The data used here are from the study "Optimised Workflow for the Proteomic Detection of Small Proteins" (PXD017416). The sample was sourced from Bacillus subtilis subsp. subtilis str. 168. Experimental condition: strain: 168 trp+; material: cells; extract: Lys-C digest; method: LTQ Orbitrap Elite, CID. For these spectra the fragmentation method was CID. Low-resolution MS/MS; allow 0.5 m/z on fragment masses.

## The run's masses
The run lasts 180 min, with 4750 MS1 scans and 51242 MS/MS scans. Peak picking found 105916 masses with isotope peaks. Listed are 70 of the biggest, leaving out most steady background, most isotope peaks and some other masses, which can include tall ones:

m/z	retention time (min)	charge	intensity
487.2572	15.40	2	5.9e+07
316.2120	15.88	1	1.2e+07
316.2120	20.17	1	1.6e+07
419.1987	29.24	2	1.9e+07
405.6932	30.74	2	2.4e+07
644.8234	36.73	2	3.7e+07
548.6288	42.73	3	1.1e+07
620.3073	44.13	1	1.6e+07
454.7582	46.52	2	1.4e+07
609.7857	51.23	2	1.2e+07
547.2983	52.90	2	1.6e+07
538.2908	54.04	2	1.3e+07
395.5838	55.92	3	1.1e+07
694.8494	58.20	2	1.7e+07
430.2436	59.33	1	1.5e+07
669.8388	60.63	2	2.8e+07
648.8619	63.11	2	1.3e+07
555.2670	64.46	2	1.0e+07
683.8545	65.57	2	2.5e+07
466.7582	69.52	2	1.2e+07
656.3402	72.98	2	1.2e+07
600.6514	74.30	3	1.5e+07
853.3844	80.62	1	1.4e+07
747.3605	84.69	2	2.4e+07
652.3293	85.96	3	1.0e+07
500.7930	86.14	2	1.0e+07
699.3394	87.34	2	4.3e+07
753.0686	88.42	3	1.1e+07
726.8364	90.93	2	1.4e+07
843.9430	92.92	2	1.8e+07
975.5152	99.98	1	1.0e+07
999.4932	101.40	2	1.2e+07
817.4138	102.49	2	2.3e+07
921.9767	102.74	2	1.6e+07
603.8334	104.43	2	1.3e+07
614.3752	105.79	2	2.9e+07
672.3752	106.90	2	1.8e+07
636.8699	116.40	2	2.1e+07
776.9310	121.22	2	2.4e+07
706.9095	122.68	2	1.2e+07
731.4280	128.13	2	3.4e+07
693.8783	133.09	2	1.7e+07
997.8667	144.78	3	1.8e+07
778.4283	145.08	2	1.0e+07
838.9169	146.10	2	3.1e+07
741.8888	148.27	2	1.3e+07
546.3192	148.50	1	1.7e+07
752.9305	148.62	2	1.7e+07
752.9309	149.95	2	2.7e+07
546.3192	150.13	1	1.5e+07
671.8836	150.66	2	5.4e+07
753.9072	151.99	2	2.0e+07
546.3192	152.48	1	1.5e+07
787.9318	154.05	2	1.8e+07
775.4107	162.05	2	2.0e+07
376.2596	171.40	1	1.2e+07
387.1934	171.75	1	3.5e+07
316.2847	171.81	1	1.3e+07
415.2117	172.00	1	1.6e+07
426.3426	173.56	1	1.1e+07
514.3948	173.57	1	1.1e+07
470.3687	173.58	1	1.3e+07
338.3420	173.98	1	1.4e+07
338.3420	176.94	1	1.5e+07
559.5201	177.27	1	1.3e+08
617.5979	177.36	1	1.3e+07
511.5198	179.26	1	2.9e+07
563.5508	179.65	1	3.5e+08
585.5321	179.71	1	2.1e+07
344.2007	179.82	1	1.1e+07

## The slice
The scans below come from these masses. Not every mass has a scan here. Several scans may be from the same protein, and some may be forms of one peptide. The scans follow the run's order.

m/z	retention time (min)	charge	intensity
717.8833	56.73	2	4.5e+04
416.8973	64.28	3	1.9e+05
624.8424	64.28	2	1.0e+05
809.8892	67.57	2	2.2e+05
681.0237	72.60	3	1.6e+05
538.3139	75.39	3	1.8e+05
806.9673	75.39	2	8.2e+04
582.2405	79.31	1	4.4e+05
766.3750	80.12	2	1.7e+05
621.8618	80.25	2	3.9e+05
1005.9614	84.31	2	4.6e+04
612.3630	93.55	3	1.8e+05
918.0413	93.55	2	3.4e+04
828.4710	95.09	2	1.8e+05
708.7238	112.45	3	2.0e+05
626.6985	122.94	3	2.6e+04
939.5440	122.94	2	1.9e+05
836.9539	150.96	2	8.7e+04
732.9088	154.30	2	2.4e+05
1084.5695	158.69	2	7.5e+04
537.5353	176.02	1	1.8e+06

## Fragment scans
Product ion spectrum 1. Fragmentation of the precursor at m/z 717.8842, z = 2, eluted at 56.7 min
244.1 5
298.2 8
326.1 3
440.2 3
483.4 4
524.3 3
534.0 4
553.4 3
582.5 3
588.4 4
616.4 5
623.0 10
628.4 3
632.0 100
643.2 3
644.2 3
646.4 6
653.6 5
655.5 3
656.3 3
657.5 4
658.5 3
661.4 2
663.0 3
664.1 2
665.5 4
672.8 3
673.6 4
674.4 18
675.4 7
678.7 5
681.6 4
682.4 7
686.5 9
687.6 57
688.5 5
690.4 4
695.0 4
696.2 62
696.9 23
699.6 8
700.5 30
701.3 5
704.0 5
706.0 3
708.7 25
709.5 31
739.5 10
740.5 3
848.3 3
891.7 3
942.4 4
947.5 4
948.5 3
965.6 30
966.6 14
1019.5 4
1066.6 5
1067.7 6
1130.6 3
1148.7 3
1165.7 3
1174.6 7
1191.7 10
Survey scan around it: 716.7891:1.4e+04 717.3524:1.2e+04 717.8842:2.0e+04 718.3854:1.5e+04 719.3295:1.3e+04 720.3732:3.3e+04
Proposed sequence: [Carbamyl]-EPVTPEPRIEPK (prob. 0.85)
From: Flagellar motor switch phosphatase FliY (fliY, P24073)
Peak identities: y2 = 244.1; y8++ = 483.4; y11-H2O++ = 623.0; y11++ = 632.0; b6 = 696.2; parent-H2O++ = 708.7; y6 = 739.5; y6 isotope = 740.5; y8-H2O = 947.5; y8 = 965.6; y8 isotope = 966.6; y9 = 1066.6; y10-NH3 = 1148.7; y10 = 1165.7; b10-NH3 = 1174.6; b10 = 1191.7

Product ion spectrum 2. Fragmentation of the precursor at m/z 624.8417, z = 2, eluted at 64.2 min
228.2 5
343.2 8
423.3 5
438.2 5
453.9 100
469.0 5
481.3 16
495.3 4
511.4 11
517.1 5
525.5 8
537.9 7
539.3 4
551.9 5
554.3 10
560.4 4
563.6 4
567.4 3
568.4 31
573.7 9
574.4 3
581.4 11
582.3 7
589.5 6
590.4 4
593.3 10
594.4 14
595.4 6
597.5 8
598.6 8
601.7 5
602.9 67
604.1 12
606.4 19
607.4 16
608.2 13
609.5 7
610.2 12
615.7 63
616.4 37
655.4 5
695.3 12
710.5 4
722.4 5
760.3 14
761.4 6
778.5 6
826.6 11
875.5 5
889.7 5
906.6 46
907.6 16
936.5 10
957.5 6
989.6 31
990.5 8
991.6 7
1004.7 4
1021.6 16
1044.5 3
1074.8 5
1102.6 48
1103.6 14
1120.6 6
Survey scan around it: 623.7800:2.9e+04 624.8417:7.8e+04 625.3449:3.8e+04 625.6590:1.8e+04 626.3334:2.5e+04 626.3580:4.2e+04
Proposed sequence: INDPVRMYLK (prob. 0.99)
From: RNA polymerase sigma factor SigA (sigA, P06224)
Peak identities: b2 = 228.2; b3 = 343.2; y3 = 423.3; y7++ = 453.9; y8++ or a5 = 511.4; b5 = 539.3; y4 = 554.3; y9++ = 568.4; parent-H2O++ = 615.7; b6 = 695.3; y5 = 710.5; b7 = 826.6; y7 = 906.6; y7 isotope = 907.6; b8 = 989.6; b8 isotope = 990.5; y8 = 1021.6; b9 = 1102.6; b9 isotope = 1103.6

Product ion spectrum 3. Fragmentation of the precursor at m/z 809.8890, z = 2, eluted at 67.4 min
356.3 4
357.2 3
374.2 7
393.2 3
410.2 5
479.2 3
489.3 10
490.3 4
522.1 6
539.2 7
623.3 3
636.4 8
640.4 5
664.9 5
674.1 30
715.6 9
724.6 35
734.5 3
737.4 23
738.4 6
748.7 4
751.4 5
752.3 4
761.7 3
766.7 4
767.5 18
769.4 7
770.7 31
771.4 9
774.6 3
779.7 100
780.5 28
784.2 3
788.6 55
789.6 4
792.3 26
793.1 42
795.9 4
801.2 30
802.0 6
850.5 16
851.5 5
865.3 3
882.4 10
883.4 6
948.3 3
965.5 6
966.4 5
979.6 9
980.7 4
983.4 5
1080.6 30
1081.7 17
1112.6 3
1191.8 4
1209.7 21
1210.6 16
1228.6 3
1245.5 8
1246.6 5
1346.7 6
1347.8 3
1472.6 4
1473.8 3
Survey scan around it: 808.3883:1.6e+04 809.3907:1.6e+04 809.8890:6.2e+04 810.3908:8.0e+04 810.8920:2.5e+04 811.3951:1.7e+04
Proposed sequence: [Carbamyl]-QTHETELTFDQVK (prob. 0.75)
From: RNA polymerase sigma factor SigA (sigA, P06224), if the peptide is right
Peak identities: y3-H2O = 356.3; y3 = 374.2; b3-NH3 = 393.2; b3 = 410.2; y4 = 489.3; b4 = 539.2; b5-NH3 = 623.3; y5 = 636.4; b5 = 640.4; y11++ = 674.1; y12-H2O++ = 715.6; y12++ = 724.6; y6 = 737.4; y6 isotope = 738.4; b6-H2O = 751.4; b6 = 769.4; parent-H2O++ = 801.2; y7 = 850.5; y7 isotope = 851.5; b7-NH3 = 865.3; b7 = 882.4; b7 isotope = 883.4; b8-H2O = 965.5; y8 = 979.6; y8 isotope = 980.7; b8 = 983.4; y9 = 1080.6; y9 isotope = 1081.7; b9-H2O = 1112.6; y10 = 1209.7; y10 isotope = 1210.6; b10-NH3 = 1228.6; b10 = 1245.5; b10 isotope = 1246.6; y11 = 1346.7; y11 isotope = 1347.8; b12 = 1472.6; b12 isotope = 1473.8

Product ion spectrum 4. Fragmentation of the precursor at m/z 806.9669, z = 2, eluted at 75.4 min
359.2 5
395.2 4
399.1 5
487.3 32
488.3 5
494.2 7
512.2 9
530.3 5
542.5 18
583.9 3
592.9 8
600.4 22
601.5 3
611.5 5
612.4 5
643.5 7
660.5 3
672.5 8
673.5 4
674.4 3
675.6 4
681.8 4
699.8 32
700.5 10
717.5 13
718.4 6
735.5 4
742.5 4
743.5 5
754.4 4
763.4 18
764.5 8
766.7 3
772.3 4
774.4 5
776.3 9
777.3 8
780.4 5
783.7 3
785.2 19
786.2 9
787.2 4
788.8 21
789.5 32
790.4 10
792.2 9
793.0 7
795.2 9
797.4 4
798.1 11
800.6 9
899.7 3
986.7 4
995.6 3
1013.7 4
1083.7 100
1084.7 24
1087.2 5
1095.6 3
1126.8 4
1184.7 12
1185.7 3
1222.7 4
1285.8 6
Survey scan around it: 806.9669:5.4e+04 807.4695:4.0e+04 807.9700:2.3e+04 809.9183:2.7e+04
Proposed sequence: VDITTPSVTVIPRSK (prob. 0.99)
From: Flagellar motor switch phosphatase FliY (fliY, P24073)
Peak identities: y4 = 487.3; y4 isotope = 488.3; b5-H2O = 512.2; b5 = 530.3; y10++ = 542.5; y11++ = 592.9; y5 = 600.4; y5 isotope = 601.5; y12++ = 643.5; y13++ = 699.8; parent-H2O++ = 798.1; y7 = 800.6; y8 = 899.7; y9 = 986.7; b10-H2O = 995.6; b10 = 1013.7; y10 = 1083.7; y10 isotope = 1084.7; b11 = 1126.8; y11 = 1184.7; y11 isotope = 1185.7; y12 = 1285.8

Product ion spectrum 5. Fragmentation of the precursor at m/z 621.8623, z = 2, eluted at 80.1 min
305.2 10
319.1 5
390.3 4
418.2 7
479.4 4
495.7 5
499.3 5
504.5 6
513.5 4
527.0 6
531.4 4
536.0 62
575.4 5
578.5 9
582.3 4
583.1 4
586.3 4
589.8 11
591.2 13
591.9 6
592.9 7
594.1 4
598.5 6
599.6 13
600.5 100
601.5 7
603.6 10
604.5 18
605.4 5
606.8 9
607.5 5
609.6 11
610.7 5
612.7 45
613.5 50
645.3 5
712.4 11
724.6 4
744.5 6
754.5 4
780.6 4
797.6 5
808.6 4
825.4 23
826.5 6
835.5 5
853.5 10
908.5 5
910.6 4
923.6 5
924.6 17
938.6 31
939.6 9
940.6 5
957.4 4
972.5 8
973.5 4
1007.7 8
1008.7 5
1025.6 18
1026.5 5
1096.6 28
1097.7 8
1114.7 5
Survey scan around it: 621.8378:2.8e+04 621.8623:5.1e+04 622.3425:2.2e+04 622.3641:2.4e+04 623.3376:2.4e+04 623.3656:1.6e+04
Proposed sequence: [Carbamyl]-EIGRVNLLSAK (prob. 0.85)
From: RNA polymerase sigma factor SigA (sigA, P06224)
Peak identities: y3 = 305.2; y4 = 418.2; y9++ = 479.4; b4 = 499.3; y5 = 531.4; y10++ = 536.0; parent-H2O++ = 612.7; b6 = 712.4; y7 = 744.5; b7 = 825.4; b7 isotope = 826.5; a8 = 910.6; b8 = 938.6; b9-H2O = 1007.7; b9 = 1025.6; b9 isotope = 1026.5; b10 = 1096.6; b10 isotope = 1097.7

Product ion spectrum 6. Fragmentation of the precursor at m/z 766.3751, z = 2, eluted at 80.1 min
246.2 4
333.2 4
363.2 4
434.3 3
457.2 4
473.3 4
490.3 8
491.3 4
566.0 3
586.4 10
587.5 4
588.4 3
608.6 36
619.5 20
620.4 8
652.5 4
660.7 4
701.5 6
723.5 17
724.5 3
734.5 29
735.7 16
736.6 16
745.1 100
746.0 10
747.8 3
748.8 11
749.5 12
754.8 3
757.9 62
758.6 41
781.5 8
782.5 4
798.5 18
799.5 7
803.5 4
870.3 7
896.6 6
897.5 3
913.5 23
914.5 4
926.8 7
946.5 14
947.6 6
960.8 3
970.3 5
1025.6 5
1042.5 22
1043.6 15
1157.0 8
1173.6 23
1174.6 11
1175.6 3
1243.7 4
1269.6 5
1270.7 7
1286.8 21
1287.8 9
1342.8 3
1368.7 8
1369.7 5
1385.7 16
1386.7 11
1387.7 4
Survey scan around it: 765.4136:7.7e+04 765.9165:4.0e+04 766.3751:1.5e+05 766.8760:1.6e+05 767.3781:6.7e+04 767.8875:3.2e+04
Proposed sequence: [Carbamyl]-GTDRIPDDEMLVK (prob. 0.80)
From: Flagellar motor switch phosphatase FliY (fliY, P24073), if the peptide is right
Peak identities: y2 = 246.2; b4 = 473.3; y4 = 490.3; y4 isotope = 491.3; b5 = 586.4; b5 isotope = 587.5; y10++ = 608.6; y5 = 619.5; y5 isotope = 620.4; y6 = 734.5; parent-H2O++ = 757.9; b7-NH3 = 781.5; b7-NH3 isotope = 782.5; b7 = 798.5; b7 isotope = 799.5; b8 = 913.5; b8 isotope = 914.5; y8 = 946.5; y8 isotope = 947.6; b9-NH3 = 1025.6; b9 = 1042.5; b9 isotope = 1043.6; b10 = 1173.6; b10 isotope = 1174.6; b11-NH3 = 1269.6; b11 = 1286.8; b11 isotope = 1287.8; b12-NH3 = 1368.7; b12-NH3 isotope = 1369.7; b12 = 1385.7; b12 isotope = 1386.7

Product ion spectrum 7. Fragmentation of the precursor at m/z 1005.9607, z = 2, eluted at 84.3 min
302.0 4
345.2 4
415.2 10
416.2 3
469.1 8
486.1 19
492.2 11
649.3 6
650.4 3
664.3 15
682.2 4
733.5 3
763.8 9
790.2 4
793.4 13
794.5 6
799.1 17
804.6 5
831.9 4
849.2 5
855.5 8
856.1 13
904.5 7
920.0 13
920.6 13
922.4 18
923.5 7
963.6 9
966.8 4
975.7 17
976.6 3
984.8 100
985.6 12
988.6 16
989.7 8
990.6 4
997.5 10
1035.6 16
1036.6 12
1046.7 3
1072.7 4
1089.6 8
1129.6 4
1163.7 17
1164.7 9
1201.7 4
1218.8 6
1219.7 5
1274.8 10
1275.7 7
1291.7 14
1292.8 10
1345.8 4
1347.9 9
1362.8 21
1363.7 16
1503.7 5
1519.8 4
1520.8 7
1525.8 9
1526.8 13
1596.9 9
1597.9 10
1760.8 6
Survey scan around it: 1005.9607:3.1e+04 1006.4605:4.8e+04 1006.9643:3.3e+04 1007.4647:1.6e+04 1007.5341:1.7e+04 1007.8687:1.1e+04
Proposed sequence: [Carbamyl]-EEIAYAQKIEEGDEESK (prob. 0.85)
From: RNA polymerase sigma factor SigA (sigA, P06224)
Peak identities: b2 = 302.0; y3-H2O = 345.2; b3 = 415.2; b3 isotope = 416.2; b4 = 486.1; y4 = 492.2; b5 = 649.3; y6 = 664.3; y13++ = 763.8; y7 = 793.4; y7 isotope = 794.5; y14++ = 799.1; y15++ = 855.5; y8-H2O = 904.5; y16++ = 920.0; y8 = 922.4; y8 isotope = 923.5; y9 = 1035.6; y9 isotope = 1036.6; b9-NH3 = 1072.7; b9 = 1089.6; y10 = 1163.7; y10 isotope = 1164.7; b10-NH3 = 1201.7; b10 = 1218.8; b10 isotope = 1219.7; y11-NH3 = 1274.8; y11-NH3 isotope = 1275.7; y11 = 1291.7; y11 isotope = 1292.8; y12-NH3 = 1345.8; b11 = 1347.9; y12 = 1362.8; y12 isotope = 1363.7; b13 = 1519.8; y13 = 1525.8; y14 = 1596.9; y14 isotope = 1597.9; b15-NH3 = 1760.8

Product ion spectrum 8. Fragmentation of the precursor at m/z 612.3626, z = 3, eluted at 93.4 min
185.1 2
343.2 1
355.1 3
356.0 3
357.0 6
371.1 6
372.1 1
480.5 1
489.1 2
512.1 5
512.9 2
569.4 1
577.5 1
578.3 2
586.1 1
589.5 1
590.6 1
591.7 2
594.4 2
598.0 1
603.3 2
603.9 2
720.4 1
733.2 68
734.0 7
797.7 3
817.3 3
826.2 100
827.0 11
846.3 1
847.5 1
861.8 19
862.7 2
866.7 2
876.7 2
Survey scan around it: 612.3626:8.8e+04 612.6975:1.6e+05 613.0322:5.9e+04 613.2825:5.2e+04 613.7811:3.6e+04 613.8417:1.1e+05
Proposed sequence: LAGEPVDILVNQRIVAK (prob. 0.90)
From: Flagellar motor switch phosphatase FliY (fliY, P24073)
Peak identities: b2 = 185.1; b4 = 371.1; b4 isotope = 372.1; y13+++ = 489.1; y13++ = 733.2; y14++ = 797.7; y15++ = 826.2; y16++ = 861.8

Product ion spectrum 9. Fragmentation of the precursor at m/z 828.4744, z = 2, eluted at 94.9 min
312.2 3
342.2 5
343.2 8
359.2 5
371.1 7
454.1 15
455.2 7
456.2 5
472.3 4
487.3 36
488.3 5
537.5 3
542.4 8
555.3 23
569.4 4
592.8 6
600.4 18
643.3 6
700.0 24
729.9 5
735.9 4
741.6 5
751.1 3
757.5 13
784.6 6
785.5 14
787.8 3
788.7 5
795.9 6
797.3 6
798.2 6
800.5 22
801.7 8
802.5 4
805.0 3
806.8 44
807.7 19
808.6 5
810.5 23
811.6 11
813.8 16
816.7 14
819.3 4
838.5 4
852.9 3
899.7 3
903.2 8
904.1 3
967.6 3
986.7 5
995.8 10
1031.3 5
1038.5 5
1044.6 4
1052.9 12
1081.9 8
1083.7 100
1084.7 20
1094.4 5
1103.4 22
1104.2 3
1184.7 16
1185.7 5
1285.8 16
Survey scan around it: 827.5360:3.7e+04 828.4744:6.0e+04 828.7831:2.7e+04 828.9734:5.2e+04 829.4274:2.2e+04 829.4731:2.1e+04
Against scan 4, this peptide measures about 43.01 Da heavier. Recurring here: that scan's y8, y9, y10, y10++, y11, y11++, y12 and y13++.
Proposed sequence: [Carbamyl]-VDITTPSVTVIPRSK (prob. 0.85)
From: Flagellar motor switch phosphatase FliY (fliY, P24073)
Peak identities: a3 = 343.2; b3 = 371.1; b4-H2O = 454.1; b4 = 472.3; y4 = 487.3; y4 isotope = 488.3; y10++ = 542.4; b5-H2O = 555.3; y11++ = 592.8; y5 = 600.4; y13++ = 700.0; y14++ or b7 = 757.5; y7 = 800.5; b8-H2O = 838.5; y8 = 899.7; y9 = 986.7; b10-H2O = 1038.5; y10 = 1083.7; y10 isotope = 1084.7; y11 = 1184.7; y11 isotope = 1185.7; y12 = 1285.8

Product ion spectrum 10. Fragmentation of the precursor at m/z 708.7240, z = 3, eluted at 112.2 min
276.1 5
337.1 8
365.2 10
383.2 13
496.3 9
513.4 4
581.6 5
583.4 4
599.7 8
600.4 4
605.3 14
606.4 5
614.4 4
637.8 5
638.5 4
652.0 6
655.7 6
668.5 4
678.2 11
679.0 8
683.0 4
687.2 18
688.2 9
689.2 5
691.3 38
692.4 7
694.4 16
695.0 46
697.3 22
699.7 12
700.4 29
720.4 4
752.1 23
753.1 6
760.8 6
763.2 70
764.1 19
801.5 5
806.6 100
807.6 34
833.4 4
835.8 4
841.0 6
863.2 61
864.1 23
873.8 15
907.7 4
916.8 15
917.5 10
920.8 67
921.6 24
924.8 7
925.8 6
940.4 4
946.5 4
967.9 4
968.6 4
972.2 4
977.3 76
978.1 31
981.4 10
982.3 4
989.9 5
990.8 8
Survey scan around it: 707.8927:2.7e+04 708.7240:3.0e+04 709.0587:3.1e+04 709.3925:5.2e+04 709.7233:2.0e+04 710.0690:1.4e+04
Proposed sequence: [Carbamyl]-KIDISPPRVELLDVTEEK (prob. 0.65) / K[Carbamyl]IDISPPRVELLDVTEEK (prob. 0.20)
The peaks do not settle the modification site.
From: Flagellar motor switch phosphatase FliY (fliY, P24073)
Peak identities, assuming the first: y2 = 276.1; b3-NH3 = 383.2; b4-NH3 = 496.3; b4 = 513.4; b5 = 600.4; y5 = 605.3; y5 isotope = 606.4; b12-NH3++ or b12-H2O++ = 694.4; b6 = 697.3; y6 = 720.4; y13++ = 763.2; y14++ = 806.6; y7 = 833.4; y15++ = 863.2; y16++ = 920.8; y8 = 946.5; y17++ = 977.3

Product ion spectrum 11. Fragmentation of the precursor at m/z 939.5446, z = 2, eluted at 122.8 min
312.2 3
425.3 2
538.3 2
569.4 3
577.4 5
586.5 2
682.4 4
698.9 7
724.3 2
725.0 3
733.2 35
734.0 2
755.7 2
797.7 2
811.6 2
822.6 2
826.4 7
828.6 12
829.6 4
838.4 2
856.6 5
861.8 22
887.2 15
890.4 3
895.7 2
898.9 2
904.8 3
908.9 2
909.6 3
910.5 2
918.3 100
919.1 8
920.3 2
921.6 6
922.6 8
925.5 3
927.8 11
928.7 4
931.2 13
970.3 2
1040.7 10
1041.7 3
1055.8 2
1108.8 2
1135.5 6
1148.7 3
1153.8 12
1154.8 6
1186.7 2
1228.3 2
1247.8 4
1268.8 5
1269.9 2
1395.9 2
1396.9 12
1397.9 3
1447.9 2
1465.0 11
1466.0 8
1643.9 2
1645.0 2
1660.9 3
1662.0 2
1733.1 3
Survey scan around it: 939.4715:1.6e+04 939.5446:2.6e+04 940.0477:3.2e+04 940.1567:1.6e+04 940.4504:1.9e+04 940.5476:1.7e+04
Compared with scan 8, the neutral mass is about 43.01 Da heavier. Shared peaks include that scan's y13++, y14++ and y16++.
Proposed sequence: [Carbamyl]-LAGEPVDILVNQRIVAK (prob. 0.90)
From: Flagellar motor switch phosphatase FliY (fliY, P24073)
Peak identities: y5-NH3 = 569.4; y10++ = 577.4; y5 = 586.5; y13++ = 733.2; y14++ = 797.7; y7-NH3 = 811.6; y7 = 828.6; y7 isotope = 829.6; b8 = 838.4; y16++ = 861.8; y8-H2O = 909.6; y8 = 927.8; y8 isotope = 928.7; y9 = 1040.7; y9 isotope = 1041.7; y10 = 1153.8; y10 isotope = 1154.8; y11 = 1268.8; y11 isotope = 1269.9; y13-NH3 = 1447.9; y13 = 1465.0; y13 isotope = 1466.0; b15-NH3 = 1643.9; b15-NH3 isotope = 1645.0; b15 = 1660.9; b15 isotope = 1662.0

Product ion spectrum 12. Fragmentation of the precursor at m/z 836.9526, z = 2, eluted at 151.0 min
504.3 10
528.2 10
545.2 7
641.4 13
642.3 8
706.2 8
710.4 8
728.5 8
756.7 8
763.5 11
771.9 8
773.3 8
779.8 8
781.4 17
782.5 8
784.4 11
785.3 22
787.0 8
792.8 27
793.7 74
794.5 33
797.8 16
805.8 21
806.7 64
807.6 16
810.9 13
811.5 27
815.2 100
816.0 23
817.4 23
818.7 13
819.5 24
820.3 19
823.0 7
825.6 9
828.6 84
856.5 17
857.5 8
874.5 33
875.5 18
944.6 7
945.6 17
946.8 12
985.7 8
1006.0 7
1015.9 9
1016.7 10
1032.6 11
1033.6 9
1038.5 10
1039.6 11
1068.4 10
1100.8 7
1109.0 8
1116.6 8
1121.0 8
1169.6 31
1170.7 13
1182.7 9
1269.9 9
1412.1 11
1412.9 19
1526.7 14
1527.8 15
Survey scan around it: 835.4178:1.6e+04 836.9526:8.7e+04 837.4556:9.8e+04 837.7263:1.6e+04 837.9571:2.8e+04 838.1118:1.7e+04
Proposed sequence: [Carbamyl]-EILELSAGSIIELDK (prob. 0.85)
From: Flagellar motor switch phosphatase FliY (fliY, P24073)
Peak identities: y4 = 504.3; b4 = 528.2; b5 = 641.4; b6-H2O = 710.4; b6 = 728.5; b7-H2O = 781.4; b7-H2O isotope = 782.5; y7 = 817.4; b8 = 856.5; y8 = 874.5; y8 isotope = 875.5; y9 = 945.6; y9 isotope = 946.8; y10 = 1032.6; y10 isotope = 1033.6; b10-H2O = 1038.5; b11 = 1169.6; b11 isotope = 1170.7; b14 = 1526.7; b14 isotope = 1527.8

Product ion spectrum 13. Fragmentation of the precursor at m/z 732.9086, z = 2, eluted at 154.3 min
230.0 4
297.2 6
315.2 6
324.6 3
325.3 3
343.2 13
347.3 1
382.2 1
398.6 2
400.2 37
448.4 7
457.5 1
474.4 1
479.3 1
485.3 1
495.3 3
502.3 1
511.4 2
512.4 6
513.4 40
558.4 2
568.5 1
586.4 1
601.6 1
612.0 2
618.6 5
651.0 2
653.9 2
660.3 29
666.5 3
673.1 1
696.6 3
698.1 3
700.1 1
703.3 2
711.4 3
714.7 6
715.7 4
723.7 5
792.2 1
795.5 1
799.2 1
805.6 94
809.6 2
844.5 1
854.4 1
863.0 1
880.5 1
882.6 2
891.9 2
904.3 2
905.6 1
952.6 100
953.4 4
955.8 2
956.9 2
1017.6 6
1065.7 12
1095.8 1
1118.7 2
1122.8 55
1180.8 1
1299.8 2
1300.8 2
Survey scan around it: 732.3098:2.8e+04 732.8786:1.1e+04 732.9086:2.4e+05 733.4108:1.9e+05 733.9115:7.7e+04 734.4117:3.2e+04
Proposed sequence: [Carbamyl]-DAIGLFPFITSLK (prob. 0.90)
From: Polyisoprenyl-teichoic acid--peptidoglycan teichoic acid transferase TagT (tagT, Q7WY78)
Peak identities: b2 = 230.0; a3 = 315.2; b3-H2O = 325.3; b3 = 343.2; b4 = 400.2; y4 = 448.4; b5-H2O = 495.3; b5 = 513.4; y11++ = 618.6; b6 = 660.3; y7 = 805.6; y8 = 952.6; b9 = 1017.6; y9 = 1065.7; y10 = 1122.8

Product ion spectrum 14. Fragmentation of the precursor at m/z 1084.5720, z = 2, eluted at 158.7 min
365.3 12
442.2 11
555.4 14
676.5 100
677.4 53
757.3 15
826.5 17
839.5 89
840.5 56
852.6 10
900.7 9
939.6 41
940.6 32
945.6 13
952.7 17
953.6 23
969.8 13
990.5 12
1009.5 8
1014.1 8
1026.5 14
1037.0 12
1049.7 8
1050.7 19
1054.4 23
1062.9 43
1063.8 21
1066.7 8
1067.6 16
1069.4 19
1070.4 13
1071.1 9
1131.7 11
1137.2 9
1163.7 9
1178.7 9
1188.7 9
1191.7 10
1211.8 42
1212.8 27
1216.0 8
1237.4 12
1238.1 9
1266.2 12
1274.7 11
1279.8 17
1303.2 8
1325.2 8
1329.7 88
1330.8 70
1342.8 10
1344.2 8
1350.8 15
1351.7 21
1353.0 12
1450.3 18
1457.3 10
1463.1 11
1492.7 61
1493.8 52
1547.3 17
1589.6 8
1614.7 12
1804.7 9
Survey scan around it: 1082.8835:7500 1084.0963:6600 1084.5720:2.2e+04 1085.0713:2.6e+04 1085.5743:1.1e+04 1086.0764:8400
Proposed sequence: [Carbamyl]-VGELIDSSIMQLYPLTFAK (prob. 0.90)
From: Flagellar motor switch phosphatase FliY (fliY, P24073)
Peak identities: y3 = 365.3; b4 = 442.2; b5 = 555.4; y6 = 676.5; y6 isotope = 677.4; b7 = 757.3; b8-H2O = 826.5; y7 = 839.5; y7 isotope = 840.5; b9-H2O = 939.6; y10 = 1211.8; y10 isotope = 1212.8; b12 = 1329.7; b12 isotope = 1330.8; b13 = 1492.7; b13 isotope = 1493.8

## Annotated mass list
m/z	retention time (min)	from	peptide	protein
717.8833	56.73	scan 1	[Carbamyl]-EPVTPEPRIEPK	fliY
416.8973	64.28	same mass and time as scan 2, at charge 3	INDPVRMYLK	sigA
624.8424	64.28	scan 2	INDPVRMYLK	sigA
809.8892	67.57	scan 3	[Carbamyl]-QTHETELTFDQVK (uncertain)	sigA, if the peptide is right
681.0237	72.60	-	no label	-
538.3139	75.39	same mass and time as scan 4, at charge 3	VDITTPSVTVIPRSK	fliY
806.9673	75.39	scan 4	VDITTPSVTVIPRSK	fliY
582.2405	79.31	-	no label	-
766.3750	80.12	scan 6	[Carbamyl]-GTDRIPDDEMLVK (uncertain)	fliY, if the peptide is right
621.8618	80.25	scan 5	[Carbamyl]-EIGRVNLLSAK	sigA
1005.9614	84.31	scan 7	[Carbamyl]-EEIAYAQKIEEGDEESK	sigA
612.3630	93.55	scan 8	LAGEPVDILVNQRIVAK	fliY
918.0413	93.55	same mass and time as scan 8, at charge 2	LAGEPVDILVNQRIVAK	fliY
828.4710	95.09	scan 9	[Carbamyl]-VDITTPSVTVIPRSK	fliY
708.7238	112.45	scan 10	[Carbamyl]-KIDISPPRVELLDVTEEK (site uncertain)	fliY
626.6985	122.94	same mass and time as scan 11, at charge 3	[Carbamyl]-LAGEPVDILVNQRIVAK	fliY
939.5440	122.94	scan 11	[Carbamyl]-LAGEPVDILVNQRIVAK	fliY
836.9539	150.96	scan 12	[Carbamyl]-EILELSAGSIIELDK	fliY
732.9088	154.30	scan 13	[Carbamyl]-DAIGLFPFITSLK	tagT
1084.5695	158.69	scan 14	[Carbamyl]-VGELIDSSIMQLYPLTFAK	fliY
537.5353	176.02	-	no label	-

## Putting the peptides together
- Scans 1, 4, 8, 9, 10, 11, 12 and 14: 6 peptides of Flagellar motor switch phosphatase FliY (fliY, P24073). These scans cover residues 64-78, 160-177, 197-215, 244-255 and 319-350 of its 378 residues. Scan 6 may belong here too.
- Scans 2, 5 and 7: 3 peptides of RNA polymerase sigma factor SigA (sigA, P06224). These scans cover residues 98-135 of its 371 residues. Scan 3 may belong here too.